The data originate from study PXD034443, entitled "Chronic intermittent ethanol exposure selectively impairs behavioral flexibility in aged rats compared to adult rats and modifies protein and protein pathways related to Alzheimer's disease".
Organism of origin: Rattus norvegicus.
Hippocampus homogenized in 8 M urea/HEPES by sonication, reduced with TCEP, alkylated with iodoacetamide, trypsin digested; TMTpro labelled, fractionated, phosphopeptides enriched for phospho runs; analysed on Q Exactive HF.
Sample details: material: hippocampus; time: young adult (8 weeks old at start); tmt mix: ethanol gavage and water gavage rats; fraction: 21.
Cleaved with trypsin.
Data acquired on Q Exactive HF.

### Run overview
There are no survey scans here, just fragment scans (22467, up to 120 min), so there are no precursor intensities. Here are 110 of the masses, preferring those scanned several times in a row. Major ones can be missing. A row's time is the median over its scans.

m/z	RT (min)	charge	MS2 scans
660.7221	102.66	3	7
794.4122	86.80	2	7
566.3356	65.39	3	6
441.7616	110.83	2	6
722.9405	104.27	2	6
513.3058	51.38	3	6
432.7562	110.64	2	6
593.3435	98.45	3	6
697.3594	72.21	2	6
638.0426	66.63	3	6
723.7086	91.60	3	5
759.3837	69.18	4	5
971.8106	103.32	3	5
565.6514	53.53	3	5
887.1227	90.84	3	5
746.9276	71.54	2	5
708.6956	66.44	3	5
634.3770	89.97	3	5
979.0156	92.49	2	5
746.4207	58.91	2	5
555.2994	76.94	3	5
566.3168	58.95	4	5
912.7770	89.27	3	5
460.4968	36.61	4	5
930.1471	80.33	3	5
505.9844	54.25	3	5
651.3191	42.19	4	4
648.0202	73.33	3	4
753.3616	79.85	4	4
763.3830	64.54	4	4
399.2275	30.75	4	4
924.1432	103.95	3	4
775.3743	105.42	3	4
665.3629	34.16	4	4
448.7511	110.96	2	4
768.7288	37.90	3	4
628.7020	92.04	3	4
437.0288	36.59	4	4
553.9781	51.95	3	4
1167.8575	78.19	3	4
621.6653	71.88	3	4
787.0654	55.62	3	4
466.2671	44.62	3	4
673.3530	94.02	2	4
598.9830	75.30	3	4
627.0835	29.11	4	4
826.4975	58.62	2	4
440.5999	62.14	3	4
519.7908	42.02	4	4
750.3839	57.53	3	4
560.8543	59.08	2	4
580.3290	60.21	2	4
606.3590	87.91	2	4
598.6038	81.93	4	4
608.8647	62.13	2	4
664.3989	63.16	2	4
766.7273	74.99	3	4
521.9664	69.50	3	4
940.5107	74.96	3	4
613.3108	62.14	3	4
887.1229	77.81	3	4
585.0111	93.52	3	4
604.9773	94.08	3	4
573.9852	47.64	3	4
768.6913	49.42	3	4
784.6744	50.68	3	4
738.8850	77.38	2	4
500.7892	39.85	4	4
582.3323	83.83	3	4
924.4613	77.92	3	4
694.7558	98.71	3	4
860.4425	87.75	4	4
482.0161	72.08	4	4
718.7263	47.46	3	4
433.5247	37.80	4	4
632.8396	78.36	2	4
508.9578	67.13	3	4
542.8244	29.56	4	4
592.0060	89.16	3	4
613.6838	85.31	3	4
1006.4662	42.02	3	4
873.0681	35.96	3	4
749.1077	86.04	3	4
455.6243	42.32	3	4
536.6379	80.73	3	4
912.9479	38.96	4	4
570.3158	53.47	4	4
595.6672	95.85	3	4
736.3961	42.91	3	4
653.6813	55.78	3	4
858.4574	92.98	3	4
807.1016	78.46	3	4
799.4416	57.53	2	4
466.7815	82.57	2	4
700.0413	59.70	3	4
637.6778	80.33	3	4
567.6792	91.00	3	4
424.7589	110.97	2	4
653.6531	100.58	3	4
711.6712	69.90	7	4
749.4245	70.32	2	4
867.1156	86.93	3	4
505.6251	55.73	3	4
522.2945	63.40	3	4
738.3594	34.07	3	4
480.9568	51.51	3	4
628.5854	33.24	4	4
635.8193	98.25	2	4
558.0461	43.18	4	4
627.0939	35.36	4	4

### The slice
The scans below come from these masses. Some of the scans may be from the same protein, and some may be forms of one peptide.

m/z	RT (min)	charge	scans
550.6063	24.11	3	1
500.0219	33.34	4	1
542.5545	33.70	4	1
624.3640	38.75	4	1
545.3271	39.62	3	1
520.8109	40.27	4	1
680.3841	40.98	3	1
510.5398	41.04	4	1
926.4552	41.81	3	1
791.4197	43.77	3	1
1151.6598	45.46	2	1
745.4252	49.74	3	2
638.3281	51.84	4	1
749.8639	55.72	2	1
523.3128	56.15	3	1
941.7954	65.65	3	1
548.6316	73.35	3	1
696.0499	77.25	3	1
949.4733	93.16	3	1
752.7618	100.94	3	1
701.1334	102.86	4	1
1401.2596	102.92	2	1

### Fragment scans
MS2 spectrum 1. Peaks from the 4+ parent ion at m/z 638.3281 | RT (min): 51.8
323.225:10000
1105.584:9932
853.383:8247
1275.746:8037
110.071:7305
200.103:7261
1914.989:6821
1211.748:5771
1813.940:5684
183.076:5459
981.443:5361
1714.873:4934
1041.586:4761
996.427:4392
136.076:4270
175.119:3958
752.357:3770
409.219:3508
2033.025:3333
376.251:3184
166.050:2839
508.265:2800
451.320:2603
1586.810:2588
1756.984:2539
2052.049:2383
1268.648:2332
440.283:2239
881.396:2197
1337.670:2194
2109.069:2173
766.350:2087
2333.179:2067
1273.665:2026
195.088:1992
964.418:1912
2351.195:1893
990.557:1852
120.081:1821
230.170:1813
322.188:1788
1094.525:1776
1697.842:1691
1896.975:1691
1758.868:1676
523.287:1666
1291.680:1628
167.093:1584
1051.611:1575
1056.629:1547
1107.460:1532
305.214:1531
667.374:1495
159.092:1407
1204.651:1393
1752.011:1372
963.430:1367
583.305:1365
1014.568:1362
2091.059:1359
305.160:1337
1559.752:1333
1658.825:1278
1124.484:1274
Top candidate: [TMTpro]-AQLEGHTVQSTLQSEEWFR - 99%
From: Neurofilament heavy polypeptide (Nefh, P16884)
Fragment annotation: 853.383 = y6, 110.071 = immonium H, 981.443 = y7, 175.119 = y1, 376.251 = b1, 508.265 = y3, 766.350 = y5, 964.418 = y7-17, 120.081 = immonium F, 322.188 = y2, 1094.525 = y8, 1896.975 = b15-17, 305.214 = intact tag, 159.092 = immonium W, 963.430 = y7-18, 305.160 = y2-17

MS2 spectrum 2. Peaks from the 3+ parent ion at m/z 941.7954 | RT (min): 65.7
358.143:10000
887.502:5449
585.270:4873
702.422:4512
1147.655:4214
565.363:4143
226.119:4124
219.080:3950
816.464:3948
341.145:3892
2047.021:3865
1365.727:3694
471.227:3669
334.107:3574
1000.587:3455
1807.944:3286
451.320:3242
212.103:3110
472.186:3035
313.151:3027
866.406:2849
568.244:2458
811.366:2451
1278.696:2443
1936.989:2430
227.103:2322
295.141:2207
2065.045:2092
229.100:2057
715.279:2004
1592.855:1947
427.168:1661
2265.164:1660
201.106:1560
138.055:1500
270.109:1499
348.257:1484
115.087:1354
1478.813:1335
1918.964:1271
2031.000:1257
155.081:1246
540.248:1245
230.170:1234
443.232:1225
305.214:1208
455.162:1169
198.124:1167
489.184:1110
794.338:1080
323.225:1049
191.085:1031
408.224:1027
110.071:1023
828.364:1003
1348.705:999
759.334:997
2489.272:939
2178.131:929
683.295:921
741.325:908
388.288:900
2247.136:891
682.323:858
Top candidate: M[Oxidation]ADPQSIQESQNLSMFLANHNK[TMTpro] - 99%
From: Cytoplasmic FMR1-interacting protein (Cyfip1, A0ABK0LKV3)
Fragment annotation: 887.502 = y5, 702.422 = y3, 1147.655 = y7, 565.363 = y2, 226.119 = internal PQ, 219.080 = b2, 816.464 = y4, 341.145 = internal DPQ, 2047.021 = y15-18, 1365.727 = y9, 334.107 = b3, 1000.587 = y6, 1807.944 = y13, 451.320 = y1, 313.151 = internal PQS, 1278.696 = y8, 1936.989 = y14, 295.141 = internal PQS-18, 2065.045 = y15, 1592.855 = y11, 2265.164 = y17, 270.109 = b3-64, 1478.813 = y10, 1918.964 = y14-18, 155.081 = b2-64, 305.214 = intact tag, 198.124 = internal PQ-28, 191.085 = a2, 110.071 = immonium H, 1348.705 = y9-17, 759.334 = b7, 2178.131 = y16, 741.325 = b7-18, 2247.136 = y17-18

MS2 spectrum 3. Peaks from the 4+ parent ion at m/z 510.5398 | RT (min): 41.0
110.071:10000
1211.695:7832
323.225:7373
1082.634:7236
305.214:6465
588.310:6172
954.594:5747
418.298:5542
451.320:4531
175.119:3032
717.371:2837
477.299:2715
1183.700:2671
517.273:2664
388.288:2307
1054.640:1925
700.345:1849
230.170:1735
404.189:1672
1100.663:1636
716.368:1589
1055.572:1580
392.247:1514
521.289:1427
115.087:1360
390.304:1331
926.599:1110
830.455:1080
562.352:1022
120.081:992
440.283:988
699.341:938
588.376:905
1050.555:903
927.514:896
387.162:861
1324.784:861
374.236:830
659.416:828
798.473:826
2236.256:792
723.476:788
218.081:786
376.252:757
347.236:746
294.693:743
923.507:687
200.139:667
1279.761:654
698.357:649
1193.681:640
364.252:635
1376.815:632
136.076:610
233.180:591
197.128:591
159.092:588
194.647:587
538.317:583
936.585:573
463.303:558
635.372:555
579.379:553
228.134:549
Top candidate: [TMTpro]-SEK[TMTpro]EQLQALNDR - 99%
From: Neurofilament heavy polypeptide (Nefh, P16884)
Fragment annotation: 1082.634 = b4, 305.214 = intact tag, 588.310 = y5, 175.119 = y1, 477.299 = b3(2+), 517.273 = y4, 1054.640 = a4, 404.189 = y3, 716.368 = y6, 392.247 = b1, 521.289 = b2, 699.341 = y6-17, 387.162 = y3-17, 698.357 = y6-18, 364.252 = a1

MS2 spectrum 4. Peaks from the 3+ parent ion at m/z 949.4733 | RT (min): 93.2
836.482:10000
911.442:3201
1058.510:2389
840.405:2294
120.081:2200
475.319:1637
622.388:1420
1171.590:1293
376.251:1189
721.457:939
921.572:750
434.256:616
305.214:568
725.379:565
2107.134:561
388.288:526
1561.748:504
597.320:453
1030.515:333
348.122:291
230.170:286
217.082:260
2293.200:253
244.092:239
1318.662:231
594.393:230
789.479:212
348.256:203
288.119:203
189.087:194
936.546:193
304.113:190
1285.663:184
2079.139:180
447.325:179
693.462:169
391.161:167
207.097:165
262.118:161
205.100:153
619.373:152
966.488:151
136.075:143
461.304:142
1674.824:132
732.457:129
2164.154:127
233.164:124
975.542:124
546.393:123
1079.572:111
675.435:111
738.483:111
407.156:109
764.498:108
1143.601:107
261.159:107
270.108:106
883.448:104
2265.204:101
Top candidate: [TMTpro]-EYQDAFLFNELK[TMTpro]GETMDTS - 99%
From: RuvB-like helicase (Ruvbl2, Q4QQS4)
Fragment annotation: 911.442 = b5, 1058.510 = b6, 840.405 = b4, 120.081 = immonium F, 1171.590 = b7, 434.256 = b1, 305.214 = intact tag, 725.379 = b3, 2107.134 = b12, 1561.748 = b10, 597.320 = b2, 1030.515 = a6, 348.122 = internal TMD, 217.082 = internal DT, 2293.200 = b14, 244.092 = internal QD, 1318.662 = b8, 789.479 = internal NELK[TMTpro], 288.119 = internal GET, 189.087 = y2-18, 304.113 = y3-18, 1285.663 = y9, 2079.139 = a12, 391.161 = internal FNE, 207.097 = y2, 262.118 = internal FN, 619.373 = internal K[TMTpro]GE, 136.075 = immonium Y, 1674.824 = b11, 732.457 = internal ELK[TMTpro]G, 2164.154 = b13, 233.164 = internal FL-28, 546.393 = internal LK[TMTpro], 675.435 = internal ELK[TMTpro], 407.156 = internal YQD, 1143.601 = a7, 261.159 = internal FL, 270.108 = internal GET-18, 883.448 = a5, 2265.204 = a14

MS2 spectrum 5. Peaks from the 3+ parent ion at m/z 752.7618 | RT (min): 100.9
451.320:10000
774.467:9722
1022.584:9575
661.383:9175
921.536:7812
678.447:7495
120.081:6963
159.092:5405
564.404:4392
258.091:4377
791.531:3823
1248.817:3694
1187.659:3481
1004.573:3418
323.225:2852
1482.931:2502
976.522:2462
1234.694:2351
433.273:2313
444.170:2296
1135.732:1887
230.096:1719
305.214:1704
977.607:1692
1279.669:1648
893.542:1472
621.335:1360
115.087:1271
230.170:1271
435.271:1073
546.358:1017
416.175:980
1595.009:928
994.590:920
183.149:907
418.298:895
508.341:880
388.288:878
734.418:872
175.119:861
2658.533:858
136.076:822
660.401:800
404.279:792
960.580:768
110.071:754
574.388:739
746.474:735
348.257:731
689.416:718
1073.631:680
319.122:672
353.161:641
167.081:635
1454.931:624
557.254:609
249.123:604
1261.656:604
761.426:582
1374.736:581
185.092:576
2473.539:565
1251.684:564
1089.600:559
Top candidate: [TMTpro]-QLDLFTPC[Carbamidomethyl]WLNLK[TMTpro] - 99%
From: Similar to 5730420B22Rik protein (Predicted) (Txndc16, A6KDZ1)
Fragment annotation: 451.320 = y1, 774.467 = b4, 1022.584 = b6, 661.383 = b3, 921.536 = b5, 678.447 = y3, 120.081 = immonium F, 159.092 = immonium W, 564.404 = y2, 258.091 = internal PC[Carbamidomethyl], 791.531 = y4, 1004.573 = b6-18, 1234.694 = y7, 433.273 = b1, 444.170 = internal PC[Carbamidomethyl]W, 230.096 = internal PC[Carbamidomethyl]-28, 305.214 = intact tag, 977.607 = y5, 1279.669 = b8, 893.542 = a5, 546.358 = b2, 994.590 = a6, 960.580 = y5-17, 746.474 = a4, 557.254 = internal PC[Carbamidomethyl]WL, 249.123 = internal FT, 1261.656 = b8-18

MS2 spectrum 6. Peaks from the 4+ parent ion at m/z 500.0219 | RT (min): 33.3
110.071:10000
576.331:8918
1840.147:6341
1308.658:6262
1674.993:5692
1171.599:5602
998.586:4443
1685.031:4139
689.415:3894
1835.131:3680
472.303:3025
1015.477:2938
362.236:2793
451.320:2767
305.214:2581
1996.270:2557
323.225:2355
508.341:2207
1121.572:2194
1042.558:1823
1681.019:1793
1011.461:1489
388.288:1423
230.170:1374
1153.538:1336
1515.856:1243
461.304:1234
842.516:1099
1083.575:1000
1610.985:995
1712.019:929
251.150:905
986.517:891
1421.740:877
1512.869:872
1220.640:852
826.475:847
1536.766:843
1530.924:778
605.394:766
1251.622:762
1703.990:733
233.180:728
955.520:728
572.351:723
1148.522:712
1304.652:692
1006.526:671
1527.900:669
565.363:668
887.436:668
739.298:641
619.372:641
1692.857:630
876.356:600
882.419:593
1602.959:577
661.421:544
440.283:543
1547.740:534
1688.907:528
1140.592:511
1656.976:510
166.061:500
Top candidate: unassigned

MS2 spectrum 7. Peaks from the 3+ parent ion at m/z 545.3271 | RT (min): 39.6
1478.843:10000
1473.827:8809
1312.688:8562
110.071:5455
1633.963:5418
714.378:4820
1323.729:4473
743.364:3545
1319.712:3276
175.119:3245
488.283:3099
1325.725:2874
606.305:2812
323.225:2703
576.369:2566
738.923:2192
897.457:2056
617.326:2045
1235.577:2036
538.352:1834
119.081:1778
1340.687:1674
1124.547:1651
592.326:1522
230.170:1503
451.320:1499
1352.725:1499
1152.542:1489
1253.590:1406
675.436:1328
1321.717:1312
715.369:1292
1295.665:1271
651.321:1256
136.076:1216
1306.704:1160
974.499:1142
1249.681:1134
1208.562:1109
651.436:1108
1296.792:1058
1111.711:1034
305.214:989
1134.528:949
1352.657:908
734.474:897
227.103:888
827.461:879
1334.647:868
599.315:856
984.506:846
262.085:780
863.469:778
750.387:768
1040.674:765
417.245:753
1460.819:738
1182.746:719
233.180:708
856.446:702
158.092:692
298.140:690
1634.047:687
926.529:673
Top candidate: [TMTpro]-K[TMTpro]FVGAANYR - 90%
From: Jouberin (Ahi1, Q6DTM3)
Fragment annotation: 1633.963 = precursor, 175.119 = y1, 897.457 = y8, 651.321 = y6, 136.076 = immonium Y, 1296.792 = b7, 1111.711 = b5, 305.214 = intact tag, 750.387 = y7, 1040.674 = b4, 1182.746 = b6, 158.092 = y1-17
Further peaks fit a co-eluting peptide: [TMTpro]-EGDHLQISK[TMTpro] [z=3] - 451.320 = y1, 538.352 = y2, 606.305 = b3, 651.436 = y3, 743.364 = b4, 856.446 = b5, 984.506 = b6

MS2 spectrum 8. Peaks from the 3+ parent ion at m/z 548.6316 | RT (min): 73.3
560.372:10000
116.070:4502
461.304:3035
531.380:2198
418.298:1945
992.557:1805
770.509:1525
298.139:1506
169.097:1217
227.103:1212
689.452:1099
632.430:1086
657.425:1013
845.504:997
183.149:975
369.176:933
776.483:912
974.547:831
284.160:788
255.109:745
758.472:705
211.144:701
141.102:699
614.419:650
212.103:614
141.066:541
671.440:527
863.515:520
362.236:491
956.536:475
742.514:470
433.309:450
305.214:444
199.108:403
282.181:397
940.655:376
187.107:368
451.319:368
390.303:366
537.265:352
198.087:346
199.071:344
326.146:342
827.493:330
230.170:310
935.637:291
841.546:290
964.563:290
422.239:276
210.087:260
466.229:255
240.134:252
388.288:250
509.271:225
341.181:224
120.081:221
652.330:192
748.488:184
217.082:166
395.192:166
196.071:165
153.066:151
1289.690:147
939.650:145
Top candidate: [TMTpro]-ILTGSSEPEAAPAP - 99%
From: ProSAAS (Pcsk1n, Q9QXU9)
Fragment annotation: 116.070 = y1, 531.380 = b2, 418.298 = b1, 992.557 = b7, 298.139 = internal PEA, 169.097 = y2-18, 689.452 = b4, 632.430 = b3, 845.504 = b6-18, 369.176 = internal PEAA, 776.483 = b5, 974.547 = b7-18, 284.160 = y3, 758.472 = b5-18, 614.419 = b3-18, 671.440 = b4-18, 863.515 = b6, 305.214 = intact tag, 187.107 = y2, 390.303 = a1, 537.265 = y6-18, 964.563 = a7, 466.229 = internal PEAAP, 240.134 = internal AAP, 652.330 = y7, 748.488 = a5, 1289.690 = b10

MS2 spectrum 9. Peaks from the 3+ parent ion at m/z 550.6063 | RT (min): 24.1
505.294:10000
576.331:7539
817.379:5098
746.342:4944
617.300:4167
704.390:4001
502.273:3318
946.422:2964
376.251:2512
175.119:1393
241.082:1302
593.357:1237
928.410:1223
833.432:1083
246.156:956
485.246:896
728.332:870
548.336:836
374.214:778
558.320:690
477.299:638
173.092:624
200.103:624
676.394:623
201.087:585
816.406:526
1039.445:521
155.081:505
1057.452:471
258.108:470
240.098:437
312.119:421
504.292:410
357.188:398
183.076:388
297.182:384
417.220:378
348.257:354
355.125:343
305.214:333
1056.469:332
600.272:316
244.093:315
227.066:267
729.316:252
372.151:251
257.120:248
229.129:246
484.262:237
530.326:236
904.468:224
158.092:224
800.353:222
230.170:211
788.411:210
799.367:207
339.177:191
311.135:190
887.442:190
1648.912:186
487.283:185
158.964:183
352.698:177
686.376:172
Top candidate: [TMTpro]-AEAQEAEDQQAR - 99%
From: ProSAAS (Pcsk1n, Q9QXU9)
Fragment annotation: 505.294 = b2, 576.331 = b3, 817.379 = y7, 746.342 = y6, 617.300 = y5, 704.390 = b4, 502.273 = y4, 946.422 = y8, 376.251 = b1, 175.119 = y1, 928.410 = y8-18, 833.432 = b5, 246.156 = y2, 485.246 = y4-17, 728.332 = y6-18, 548.336 = a3, 374.214 = y3, 558.320 = b3-18, 477.299 = a2, 173.092 = internal EA-28, 200.103 = internal AQ, 676.394 = a4, 201.087 = internal EA, 816.406 = b5-17, 1057.452 = y9-17, 258.108 = internal QE, 240.098 = internal QE-18, 357.188 = y3-17, 183.076 = internal EA-18, 348.257 = a1, 305.214 = intact tag, 1056.469 = y9-18, 600.272 = y5-17, 244.093 = internal DQ, 729.316 = y6-17, 372.151 = internal DQQ, 229.129 = y2-17, 484.262 = y4-18, 904.468 = b6, 158.092 = y1-17, 800.353 = y7-17, 799.367 = y7-18, 887.442 = b6-17, 487.283 = b2-18, 686.376 = b4-18

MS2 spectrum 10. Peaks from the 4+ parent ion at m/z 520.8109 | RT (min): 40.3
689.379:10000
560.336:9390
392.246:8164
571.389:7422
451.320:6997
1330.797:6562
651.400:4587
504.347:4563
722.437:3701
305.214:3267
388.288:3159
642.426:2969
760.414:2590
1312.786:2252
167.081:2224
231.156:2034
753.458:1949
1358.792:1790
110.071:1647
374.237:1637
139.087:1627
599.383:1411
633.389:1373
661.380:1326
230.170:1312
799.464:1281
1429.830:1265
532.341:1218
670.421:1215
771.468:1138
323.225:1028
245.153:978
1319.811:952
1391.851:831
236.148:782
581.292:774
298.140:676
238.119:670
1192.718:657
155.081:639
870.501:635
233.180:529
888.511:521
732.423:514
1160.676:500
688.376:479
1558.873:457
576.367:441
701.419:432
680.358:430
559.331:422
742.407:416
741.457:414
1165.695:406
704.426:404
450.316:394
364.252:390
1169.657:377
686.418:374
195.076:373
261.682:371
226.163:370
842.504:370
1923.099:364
Top candidate: [TMTpro]-SPAEAK[TMTpro]S[Dehydrated]PAEAK[TMTpro] - 85%
From: Neurofilament heavy polypeptide (Nefh, P16884)
Fragment annotation: 689.379 = b4, 560.336 = b3, 392.246 = b1, 451.320 = y1, 1330.797 = a8, 651.400 = y3, 504.347 = y2-18, 722.437 = y4, 305.214 = intact tag, 760.414 = b5, 167.081 = internal S[Dehydrated]P, 1358.792 = b8, 139.087 = internal S[Dehydrated]P-28, 599.383 = internal K[TMTpro]S[Dehydrated]P, 633.389 = y3-18, 661.380 = a4, 1429.830 = b9, 532.341 = a3, 670.421 = internal AK[TMTpro]S[Dehydrated]P, 1391.851 = y8, 298.140 = internal PAE, 238.119 = internal S[Dehydrated]PA, 1192.718 = b6, 870.501 = y6-18, 888.511 = y6, 732.423 = a5, 1558.873 = b10, 742.407 = b5-18, 704.426 = y4-18, 364.252 = a1, 261.682 = y2(2+), 226.163 = y1(2+)

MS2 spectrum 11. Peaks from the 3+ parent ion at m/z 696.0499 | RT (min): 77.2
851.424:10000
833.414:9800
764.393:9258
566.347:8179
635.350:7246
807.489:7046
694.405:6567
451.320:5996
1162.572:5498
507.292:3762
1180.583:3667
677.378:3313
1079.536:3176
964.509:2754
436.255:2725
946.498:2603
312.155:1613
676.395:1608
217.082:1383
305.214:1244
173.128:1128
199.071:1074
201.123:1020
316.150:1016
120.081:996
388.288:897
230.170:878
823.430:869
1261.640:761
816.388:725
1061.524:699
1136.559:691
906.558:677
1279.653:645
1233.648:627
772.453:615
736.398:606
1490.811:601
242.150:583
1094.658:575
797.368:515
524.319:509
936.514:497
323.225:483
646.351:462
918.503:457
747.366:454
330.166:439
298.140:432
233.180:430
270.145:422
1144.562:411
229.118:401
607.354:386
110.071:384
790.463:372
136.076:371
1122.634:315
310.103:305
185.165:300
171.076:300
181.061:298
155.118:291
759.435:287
Top candidate: [TMTpro]-MAQESLDTVLQDK[TMTpro] - 99%
From: Splicing factor, arginine/serine-rich 14 (Predicted) (Sugp2, A6KA71)
Fragment annotation: 851.424 = b5, 833.414 = b5-18, 764.393 = b4, 566.347 = y2, 635.350 = b3, 807.489 = y4, 694.405 = y3, 451.320 = y1, 1162.572 = b8-18, 507.292 = b2, 1180.583 = b8, 677.378 = y3-17, 1079.536 = b7, 964.509 = b6, 436.255 = b1, 946.498 = b6-18, 312.155 = internal ESL-18, 676.395 = y3-18, 217.082 = internal ES, 305.214 = intact tag, 173.128 = internal SL-28, 199.071 = internal ES-18, 201.123 = internal SL, 316.150 = internal SLD, 823.430 = a5, 1261.640 = b9-18, 1061.524 = b7-18, 906.558 = y5, 1279.653 = b9, 736.398 = a4, 242.150 = internal LQ, 936.514 = a6, 747.366 = b4-17, 330.166 = internal ESL, 298.140 = internal SLD-18, 229.118 = internal LD, 607.354 = a3, 790.463 = y4-17, 1122.634 = y7

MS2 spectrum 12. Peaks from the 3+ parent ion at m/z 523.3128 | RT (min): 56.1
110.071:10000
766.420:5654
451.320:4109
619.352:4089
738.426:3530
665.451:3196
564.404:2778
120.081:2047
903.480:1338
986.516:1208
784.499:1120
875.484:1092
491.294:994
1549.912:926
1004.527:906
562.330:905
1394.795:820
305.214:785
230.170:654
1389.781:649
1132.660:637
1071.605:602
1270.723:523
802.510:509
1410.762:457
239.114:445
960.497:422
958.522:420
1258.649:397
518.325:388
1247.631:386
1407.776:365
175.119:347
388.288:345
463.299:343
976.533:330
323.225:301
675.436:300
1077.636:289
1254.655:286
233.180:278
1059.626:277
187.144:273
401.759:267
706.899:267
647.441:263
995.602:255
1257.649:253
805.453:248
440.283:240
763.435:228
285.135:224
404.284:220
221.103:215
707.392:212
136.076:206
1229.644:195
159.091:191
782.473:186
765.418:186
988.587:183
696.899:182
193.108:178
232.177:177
Top candidate: [TMTpro]-WAGFHTIK[TMTpro] - 99%
From: Splicing factor, arginine/serine-rich 14 (Predicted) (Sugp2, A6KA71)
Fragment annotation: 110.071 = immonium H, 766.420 = b4, 451.320 = y1, 619.352 = b3, 738.426 = a4, 665.451 = y3, 564.404 = y2, 120.081 = immonium F, 903.480 = b5, 986.516 = b6-18, 784.499 = y4-18, 875.484 = a5, 491.294 = b1, 1004.527 = b6, 562.330 = b2, 305.214 = intact tag, 802.510 = y4, 239.114 = internal HT, 463.299 = a1, 976.533 = a6, 1077.636 = y7, 1059.626 = y7-18, 401.759 = y4(2+), 647.441 = y3-18, 285.135 = internal FH, 221.103 = internal HT-18, 159.091 = immonium W, 988.587 = y6-18

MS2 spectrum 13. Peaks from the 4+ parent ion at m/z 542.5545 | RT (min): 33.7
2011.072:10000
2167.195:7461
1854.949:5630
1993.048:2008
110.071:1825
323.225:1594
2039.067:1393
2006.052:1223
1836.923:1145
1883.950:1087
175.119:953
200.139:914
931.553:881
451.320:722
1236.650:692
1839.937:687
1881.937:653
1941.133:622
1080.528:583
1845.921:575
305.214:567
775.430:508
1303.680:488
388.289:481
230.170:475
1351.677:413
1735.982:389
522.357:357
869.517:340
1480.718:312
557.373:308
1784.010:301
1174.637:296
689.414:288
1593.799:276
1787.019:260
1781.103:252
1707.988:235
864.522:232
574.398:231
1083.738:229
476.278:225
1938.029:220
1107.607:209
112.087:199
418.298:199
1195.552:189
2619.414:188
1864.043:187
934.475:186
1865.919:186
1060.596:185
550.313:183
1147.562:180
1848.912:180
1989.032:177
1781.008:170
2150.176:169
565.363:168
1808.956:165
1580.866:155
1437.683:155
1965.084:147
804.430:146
Top candidate: [TMTpro]-LRLEDENEK[TMTpro]QER - 99%
From: Adenylate cyclase type 1 (Adcy1, A0ABK0LB28)
Fragment annotation: 2167.195 = precursor, 175.119 = y1, 931.553 = b5, 1236.650 = y7, 305.214 = intact tag, 1303.680 = b8, 1351.677 = y8, 1735.982 = b9, 1480.718 = y9, 557.373 = b2-17, 1174.637 = b7, 1593.799 = y10, 1707.988 = a9, 864.522 = y4, 574.398 = b2, 1107.607 = y6, 112.087 = immonium R-17, 418.298 = b1, 1864.043 = b10, 1060.596 = b6

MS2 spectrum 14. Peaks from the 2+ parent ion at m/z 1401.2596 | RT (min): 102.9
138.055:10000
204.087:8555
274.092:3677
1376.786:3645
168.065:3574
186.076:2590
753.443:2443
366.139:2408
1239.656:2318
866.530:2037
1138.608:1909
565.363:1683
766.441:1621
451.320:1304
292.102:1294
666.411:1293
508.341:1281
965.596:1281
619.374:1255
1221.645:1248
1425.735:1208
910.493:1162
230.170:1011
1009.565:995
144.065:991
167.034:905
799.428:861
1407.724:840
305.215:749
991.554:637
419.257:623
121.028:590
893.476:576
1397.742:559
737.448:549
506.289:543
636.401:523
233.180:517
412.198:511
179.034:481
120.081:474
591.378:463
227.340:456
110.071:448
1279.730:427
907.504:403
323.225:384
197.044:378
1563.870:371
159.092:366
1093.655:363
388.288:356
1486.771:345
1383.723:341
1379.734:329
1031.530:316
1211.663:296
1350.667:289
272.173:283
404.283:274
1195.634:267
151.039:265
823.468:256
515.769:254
Top candidate: [TMTpro]-NSLFGSVETWPWQVLSTGGK[TMTpro] - 99%
From: Heme-binding protein 1 (Hebp1, A0A9K3Y6Z3)
Fragment annotation: 1376.786 = y10, 753.443 = y5, 1239.656 = b9, 866.530 = y6, 1138.608 = b8, 565.363 = y3, 766.441 = b4, 451.320 = y1, 666.411 = y4, 508.341 = y2, 965.596 = y7, 619.374 = b3, 1221.645 = b9-18, 1425.735 = b10, 910.493 = b6, 1009.565 = b7, 1407.724 = b10-18, 305.215 = intact tag, 991.554 = b7-18, 419.257 = b1, 893.476 = b6-17, 1397.742 = a10, 506.289 = b2, 412.198 = internal PWQ, 120.081 = immonium F, 591.378 = a3, 1279.730 = y9, 159.092 = immonium W, 1093.655 = y8, 1211.663 = a9, 823.468 = b5

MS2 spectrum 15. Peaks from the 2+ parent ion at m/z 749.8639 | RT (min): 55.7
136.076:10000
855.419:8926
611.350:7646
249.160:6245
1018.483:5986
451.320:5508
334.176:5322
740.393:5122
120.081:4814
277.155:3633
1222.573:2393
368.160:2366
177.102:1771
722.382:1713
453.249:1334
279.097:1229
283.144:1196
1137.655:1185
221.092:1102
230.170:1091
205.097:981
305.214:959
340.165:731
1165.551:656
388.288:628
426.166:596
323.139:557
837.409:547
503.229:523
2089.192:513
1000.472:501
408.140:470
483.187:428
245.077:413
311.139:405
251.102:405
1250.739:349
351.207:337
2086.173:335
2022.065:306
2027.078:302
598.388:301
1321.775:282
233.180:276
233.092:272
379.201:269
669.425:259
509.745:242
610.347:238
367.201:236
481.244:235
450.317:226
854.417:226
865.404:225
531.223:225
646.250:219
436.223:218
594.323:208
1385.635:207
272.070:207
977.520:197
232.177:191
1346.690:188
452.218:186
Top candidate: IYGFYDEC[Carbamidomethyl]K[TMTpro] - 99%
From: Serine/threonine-protein phosphatase PP1-alpha catalytic subunit (Ppp1ca, P62138) (or a close relative)
Fragment annotation: 136.076 = immonium Y, 855.419 = y4, 611.350 = y2, 249.160 = a2, 1018.483 = y5, 451.320 = y1, 334.176 = b3, 740.393 = y3, 120.081 = immonium F, 277.155 = b2, 1222.573 = y7, 368.160 = internal YGF, 177.102 = internal GF-28, 722.382 = y3-18, 453.249 = a4, 279.097 = internal YD, 283.144 = internal FY-28, 221.092 = internal YG, 205.097 = internal GF, 305.214 = intact tag, 1165.551 = y6, 426.166 = internal FYD, 837.409 = y4-18, 1000.472 = y5-18, 408.140 = internal YDE, 483.187 = internal GFYD, 245.077 = internal DE, 311.139 = internal FY, 251.102 = internal YD-28, 509.745 = y5(2+), 481.244 = b4, 531.223 = internal YGFY, 594.323 = y2-17, 1385.635 = y8

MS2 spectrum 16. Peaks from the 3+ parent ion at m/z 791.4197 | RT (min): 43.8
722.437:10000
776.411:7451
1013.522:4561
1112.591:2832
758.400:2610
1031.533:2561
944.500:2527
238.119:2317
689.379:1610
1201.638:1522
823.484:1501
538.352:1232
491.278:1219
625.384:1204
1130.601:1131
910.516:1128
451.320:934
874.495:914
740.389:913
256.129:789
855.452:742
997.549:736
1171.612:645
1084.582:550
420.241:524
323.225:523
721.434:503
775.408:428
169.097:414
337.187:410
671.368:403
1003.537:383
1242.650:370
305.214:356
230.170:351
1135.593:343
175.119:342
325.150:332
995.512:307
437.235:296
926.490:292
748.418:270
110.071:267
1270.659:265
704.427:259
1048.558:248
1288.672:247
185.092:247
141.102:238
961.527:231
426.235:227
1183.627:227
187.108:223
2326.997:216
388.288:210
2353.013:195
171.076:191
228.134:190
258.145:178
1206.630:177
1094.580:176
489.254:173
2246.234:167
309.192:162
Top candidate: [TMTpro]-DAPTSPASVASSSSTPSSK[TMTpro] - 99%
From: Transducin-like enhancer protein 3 (Tle3, Q9JIT3)
Fragment annotation: 722.437 = y4, 776.411 = b5, 1013.522 = b8-18, 1112.591 = b9-18, 758.400 = b5-18, 1031.533 = b8, 944.500 = b7, 238.119 = internal SPA-18, 689.379 = b4, 1201.638 = b10, 823.484 = y5, 538.352 = y2, 491.278 = b2, 625.384 = y3, 1130.601 = b9, 910.516 = y6, 451.320 = y1, 256.129 = internal SPA, 855.452 = b6-18, 997.549 = y7, 1171.612 = y9, 1084.582 = y8, 420.241 = b1, 169.097 = internal AP, 671.368 = y11(2+), 1003.537 = a8, 1242.650 = y10, 305.214 = intact tag, 926.490 = b7-18, 748.418 = a5, 1270.659 = b11-18, 704.427 = y4-18, 1288.672 = b11, 185.092 = internal SP, 141.102 = internal AP-28, 426.235 = internal PASVA, 1183.627 = b10-18, 187.108 = internal SV, 258.145 = internal ASV

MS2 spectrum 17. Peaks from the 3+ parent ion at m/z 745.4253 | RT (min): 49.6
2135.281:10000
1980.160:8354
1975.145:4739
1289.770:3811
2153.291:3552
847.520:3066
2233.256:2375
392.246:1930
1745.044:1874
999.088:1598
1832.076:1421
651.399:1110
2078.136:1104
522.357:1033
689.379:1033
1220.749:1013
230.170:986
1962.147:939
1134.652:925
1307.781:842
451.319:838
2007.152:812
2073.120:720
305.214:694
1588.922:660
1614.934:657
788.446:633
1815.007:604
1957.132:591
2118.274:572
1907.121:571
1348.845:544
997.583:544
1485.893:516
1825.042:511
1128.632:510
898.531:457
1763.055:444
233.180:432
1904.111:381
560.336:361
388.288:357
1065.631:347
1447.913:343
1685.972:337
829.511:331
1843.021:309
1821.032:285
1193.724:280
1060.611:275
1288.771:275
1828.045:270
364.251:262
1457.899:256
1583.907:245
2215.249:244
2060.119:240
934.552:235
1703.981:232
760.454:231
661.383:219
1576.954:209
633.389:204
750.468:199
Top candidate: [TMTpro]-SPAEVK[TMTpro]S[Phospho]PVEAK[TMTpro] - 99%
From: Neurofilament heavy polypeptide (Nefh, P16884)
Fragment annotation: 1289.770 = b7-98, 847.520 = y5, 392.246 = b1, 1745.044 = y11-98, 651.399 = y3, 522.357 = y2, 689.379 = b4, 1220.749 = b6, 451.319 = y1, 305.214 = intact tag, 1614.934 = b10-98, 788.446 = b5, 1348.845 = y7-98, 1485.893 = b9-98, 560.336 = b3, 1447.913 = y8-98, 1685.972 = b11-98, 829.511 = y5-18, 1843.021 = y11, 364.251 = a1, 760.454 = a5, 661.383 = a4, 1576.954 = y9-98, 633.389 = y3-18, 750.468 = y4

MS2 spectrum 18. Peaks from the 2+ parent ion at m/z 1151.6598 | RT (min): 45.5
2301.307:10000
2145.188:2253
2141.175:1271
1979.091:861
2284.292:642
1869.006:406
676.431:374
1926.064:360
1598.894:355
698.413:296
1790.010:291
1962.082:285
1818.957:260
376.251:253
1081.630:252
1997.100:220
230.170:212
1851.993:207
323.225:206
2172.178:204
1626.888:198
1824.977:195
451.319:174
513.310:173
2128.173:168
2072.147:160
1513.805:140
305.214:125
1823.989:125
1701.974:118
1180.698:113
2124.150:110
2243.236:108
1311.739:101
Top candidate: [TMTpro]-GQTRDHVLSTNLPQK[TMTpro] - 60%
From: Rap guanine nucleotide exchange factor 6 (Rapgef6, A0A8I6ADK8), if the peptide is right
Fragment annotation: 676.431 = y3, 1598.894 = a12, 1851.993 = b14, 1626.888 = b12, 451.319 = y1, 1513.805 = b11, 305.214 = intact tag

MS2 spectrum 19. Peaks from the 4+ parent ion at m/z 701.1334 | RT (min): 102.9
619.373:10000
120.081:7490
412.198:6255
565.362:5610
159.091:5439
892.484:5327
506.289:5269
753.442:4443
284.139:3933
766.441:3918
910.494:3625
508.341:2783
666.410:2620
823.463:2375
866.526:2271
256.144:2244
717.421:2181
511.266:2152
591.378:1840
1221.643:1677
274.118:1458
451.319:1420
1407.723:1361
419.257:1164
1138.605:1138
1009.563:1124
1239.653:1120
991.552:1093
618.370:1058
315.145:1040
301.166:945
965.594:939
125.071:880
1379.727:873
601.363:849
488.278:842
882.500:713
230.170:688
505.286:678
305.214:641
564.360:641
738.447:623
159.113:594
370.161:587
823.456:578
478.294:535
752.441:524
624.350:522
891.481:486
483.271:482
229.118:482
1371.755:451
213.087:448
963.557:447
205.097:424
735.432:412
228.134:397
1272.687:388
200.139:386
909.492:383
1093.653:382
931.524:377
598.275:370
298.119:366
The same neutral mass as scan 14, at another charge and at about the same time. Shared peaks include that scan's y1, y2, y3, y4, y5, y6, y7 and y8.
Top candidate: [TMTpro]-NSLFGSVETWPWQVLSTGGK[TMTpro] - 99%
From: Heme-binding protein 1 (Hebp1, A0A9K3Y6Z3)
Fragment annotation: 619.373 = b3, 120.081 = immonium F, 412.198 = internal PWQ, 565.362 = y3, 159.091 = immonium W, 892.484 = b6-18, 506.289 = b2, 753.442 = y5, 284.139 = internal WP, 766.441 = b4, 910.494 = b6, 508.341 = y2, 666.410 = y4, 823.463 = b5, 866.526 = y6, 256.144 = internal WP-28, 511.266 = internal PWQV, 591.378 = a3, 1221.643 = b9-18, 451.319 = y1, 1407.723 = b10-18, 419.257 = b1, 1138.605 = b8, 1009.563 = b7, 1239.653 = b9, 991.552 = b7-18, 315.145 = internal WQ, 965.594 = y7, 601.363 = b3-18, 488.278 = b2-18, 882.500 = a6, 305.214 = intact tag, 738.447 = a4, 823.456 = y12-18(2+), 478.294 = a2, 624.350 = internal PWQVL, 229.118 = internal VE, 205.097 = internal FG, 735.432 = y5-18, 228.134 = internal QV, 200.139 = internal QV-28, 1093.653 = y8, 598.275 = internal WPWQ

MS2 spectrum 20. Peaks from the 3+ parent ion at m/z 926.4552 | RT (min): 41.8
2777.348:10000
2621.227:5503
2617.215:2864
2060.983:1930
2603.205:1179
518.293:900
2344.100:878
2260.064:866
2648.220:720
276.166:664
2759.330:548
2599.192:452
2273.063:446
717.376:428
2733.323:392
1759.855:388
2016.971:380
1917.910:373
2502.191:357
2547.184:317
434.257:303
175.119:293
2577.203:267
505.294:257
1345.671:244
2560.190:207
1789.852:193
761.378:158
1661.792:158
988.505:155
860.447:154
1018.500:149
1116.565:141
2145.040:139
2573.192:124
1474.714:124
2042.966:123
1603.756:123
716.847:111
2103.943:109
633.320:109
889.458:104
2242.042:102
Top candidate: [TMTpro]-EAPDTAEREETQQQVQDLETR - 99%
From: Homer protein homolog 3 (Homer3, Q9Z2X5)
Fragment annotation: 2777.348 = precursor, 2060.983 = y17, 518.293 = y4, 2344.100 = y20, 2260.064 = b17, 276.166 = y2, 2273.063 = y19, 717.376 = b4, 1759.855 = y14, 2016.971 = b15, 1917.910 = b14, 2502.191 = b19, 434.257 = b1, 175.119 = y1, 505.294 = b2, 1345.671 = y11, 1789.852 = b13, 761.378 = y6, 1661.792 = b12, 988.505 = y8, 860.447 = y7, 1018.500 = b7, 1116.565 = y9, 2145.040 = b16, 1474.714 = y12, 2042.966 = y17-18, 1603.756 = y13, 716.847 = b10(2+), 633.320 = y5, 889.458 = b6, 2242.042 = b17-18

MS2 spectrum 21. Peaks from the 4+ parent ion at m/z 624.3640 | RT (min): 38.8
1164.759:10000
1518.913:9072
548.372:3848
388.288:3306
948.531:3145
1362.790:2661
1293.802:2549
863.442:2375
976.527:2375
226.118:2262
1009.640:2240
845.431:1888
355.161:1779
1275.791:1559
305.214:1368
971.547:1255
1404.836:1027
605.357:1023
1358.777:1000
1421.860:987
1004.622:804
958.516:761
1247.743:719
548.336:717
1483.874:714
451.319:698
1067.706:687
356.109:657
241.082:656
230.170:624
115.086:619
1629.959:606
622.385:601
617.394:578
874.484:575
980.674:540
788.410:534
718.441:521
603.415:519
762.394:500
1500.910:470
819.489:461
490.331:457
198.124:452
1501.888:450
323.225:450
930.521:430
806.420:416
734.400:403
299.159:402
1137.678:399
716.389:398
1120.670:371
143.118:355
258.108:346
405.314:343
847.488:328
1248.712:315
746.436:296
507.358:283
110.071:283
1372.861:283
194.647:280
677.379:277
Top candidate: EEDK[TMTpro]GLPQEPSK[TMTpro]PK[TMTpro] - 99%
From: Neurofilament heavy polypeptide (Nefh, P16884)
Fragment annotation: 1164.759 = y5, 1518.913 = y8, 548.372 = y2, 948.531 = a6, 1293.802 = y6, 863.442 = b5, 976.527 = b6, 226.118 = internal PQ, 845.431 = b5-18, 355.161 = internal PQE, 1275.791 = y6-18, 305.214 = intact tag, 971.547 = internal PQEPSK[TMTpro], 1404.836 = y7-17, 605.357 = internal DK[TMTpro]G, 1421.860 = y7, 958.516 = b6-18, 548.336 = internal DK[TMTpro], 451.319 = y1, 1067.706 = y4, 356.109 = b3-18, 241.082 = b2-18, 617.394 = internal PSK[TMTpro], 980.674 = y3, 788.410 = b4-18, 718.441 = internal DK[TMTpro]GL, 603.415 = internal K[TMTpro]GL, 1500.910 = y8-18, 490.331 = internal K[TMTpro]G, 198.124 = internal PQ-28, 1501.888 = y8-17, 806.420 = b4, 734.400 = internal EDK[TMTpro]G, 258.108 = internal QE, 746.436 = internal EPSK[TMTpro], 677.379 = internal EDK[TMTpro]

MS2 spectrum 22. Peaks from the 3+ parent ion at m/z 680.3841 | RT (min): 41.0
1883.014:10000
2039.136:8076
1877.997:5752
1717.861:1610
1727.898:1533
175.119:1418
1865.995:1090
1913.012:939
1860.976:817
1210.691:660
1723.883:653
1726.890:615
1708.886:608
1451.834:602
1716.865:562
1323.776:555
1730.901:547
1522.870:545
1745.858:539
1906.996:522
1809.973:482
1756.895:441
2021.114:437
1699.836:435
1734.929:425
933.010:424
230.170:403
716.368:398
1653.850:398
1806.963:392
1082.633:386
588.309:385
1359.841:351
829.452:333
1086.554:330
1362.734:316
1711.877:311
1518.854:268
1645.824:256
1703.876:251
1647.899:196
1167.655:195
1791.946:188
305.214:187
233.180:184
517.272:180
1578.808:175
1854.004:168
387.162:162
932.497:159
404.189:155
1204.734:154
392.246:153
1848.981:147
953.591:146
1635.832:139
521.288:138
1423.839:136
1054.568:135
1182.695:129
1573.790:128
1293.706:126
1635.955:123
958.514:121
The same neutral mass as scan 3, in a different charge state and at about the same time. Shared peaks include that scan's b1, b2, b4, y1, y3, y4, y5 and y6.
Top candidate: [TMTpro]-SEK[TMTpro]EQLQALNDR - 99%
From: Neurofilament heavy polypeptide (Nefh, P16884)
Fragment annotation: 2039.136 = precursor, 175.119 = y1, 1210.691 = b5, 1451.834 = b7, 1323.776 = b6, 1522.870 = b8, 933.010 = b11(2+), 716.368 = y6, 1082.633 = b4, 588.309 = y5, 829.452 = y7, 1086.554 = y9, 1518.854 = y10, 1647.899 = y11, 305.214 = intact tag, 517.272 = y4, 387.162 = y3-17, 404.189 = y3, 392.246 = b1, 953.591 = b3, 521.288 = b2, 1423.839 = a7, 1182.695 = a5, 1635.955 = b9

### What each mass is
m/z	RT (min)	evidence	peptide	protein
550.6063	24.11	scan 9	[TMTpro]-AEAQEAEDQQAR	Pcsk1n
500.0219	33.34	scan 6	no label	-
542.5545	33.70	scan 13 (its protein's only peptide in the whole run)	[TMTpro]-LRLEDENEK[TMTpro]QER	Adcy1 (rests on one peptide)
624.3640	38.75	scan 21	EEDK[TMTpro]GLPQEPSK[TMTpro]PK[TMTpro]	Nefh
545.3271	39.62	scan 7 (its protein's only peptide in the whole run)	[TMTpro]-K[TMTpro]FVGAANYR	Ahi1 (rests on one peptide)
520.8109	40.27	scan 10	[TMTpro]-SPAEAK[TMTpro]S[Dehydrated]PAEAK[TMTpro]	Nefh
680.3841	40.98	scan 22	[TMTpro]-SEK[TMTpro]EQLQALNDR	Nefh
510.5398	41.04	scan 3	[TMTpro]-SEK[TMTpro]EQLQALNDR	Nefh
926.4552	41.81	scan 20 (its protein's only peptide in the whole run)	[TMTpro]-EAPDTAEREETQQQVQDLETR	Homer3 (rests on one peptide)
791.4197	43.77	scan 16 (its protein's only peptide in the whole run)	[TMTpro]-DAPTSPASVASSSSTPSSK[TMTpro]	Tle3 (rests on one peptide)
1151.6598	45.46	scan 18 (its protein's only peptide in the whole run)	[TMTpro]-GQTRDHVLSTNLPQK[TMTpro] (uncertain)	Rapgef6, if the peptide is right (rests on one peptide)
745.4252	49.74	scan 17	[TMTpro]-SPAEVK[TMTpro]S[Phospho]PVEAK[TMTpro]	Nefh
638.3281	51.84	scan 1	[TMTpro]-AQLEGHTVQSTLQSEEWFR	Nefh
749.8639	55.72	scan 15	IYGFYDEC[Carbamidomethyl]K[TMTpro]	Ppp1ca (or a close relative)
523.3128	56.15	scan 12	[TMTpro]-WAGFHTIK[TMTpro]	Sugp2
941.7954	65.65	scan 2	M[Oxidation]ADPQSIQESQNLSMFLANHNK[TMTpro]	Cyfip1
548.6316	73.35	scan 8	[TMTpro]-ILTGSSEPEAAPAP	Pcsk1n
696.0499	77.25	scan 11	[TMTpro]-MAQESLDTVLQDK[TMTpro]	Sugp2
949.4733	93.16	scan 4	[TMTpro]-EYQDAFLFNELK[TMTpro]GETMDTS	Ruvbl2
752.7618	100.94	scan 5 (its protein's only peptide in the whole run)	[TMTpro]-QLDLFTPC[Carbamidomethyl]WLNLK[TMTpro]	Txndc16 (rests on one peptide)
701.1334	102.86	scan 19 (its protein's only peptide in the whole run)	[TMTpro]-NSLFGSVETWPWQVLSTGGK[TMTpro]	Hebp1 (rests on one peptide)
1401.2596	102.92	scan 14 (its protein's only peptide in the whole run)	[TMTpro]-NSLFGSVETWPWQVLSTGGK[TMTpro]	Hebp1 (rests on one peptide)

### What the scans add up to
- Scans 1, 3, 10, 17, 21 and 22: 5 peptides of Neurofilament heavy polypeptide (Nefh, P16884). These scans cover residues 93-104, 272-290, 516-527, 606-617 and 1028-1041 of its 1072 residues.
- Scans 8 and 9: 2 peptides of ProSAAS (Pcsk1n, Q9QXU9). These scans cover residues 93-104 and 202-215 of its 260 residues.
- Scans 11 and 12: 2 peptides of Splicing factor, arginine/serine-rich 14 (Predicted) (Sugp2, A6KA71). These scans cover residues 6-18 and 325-332 of its 1068 residues.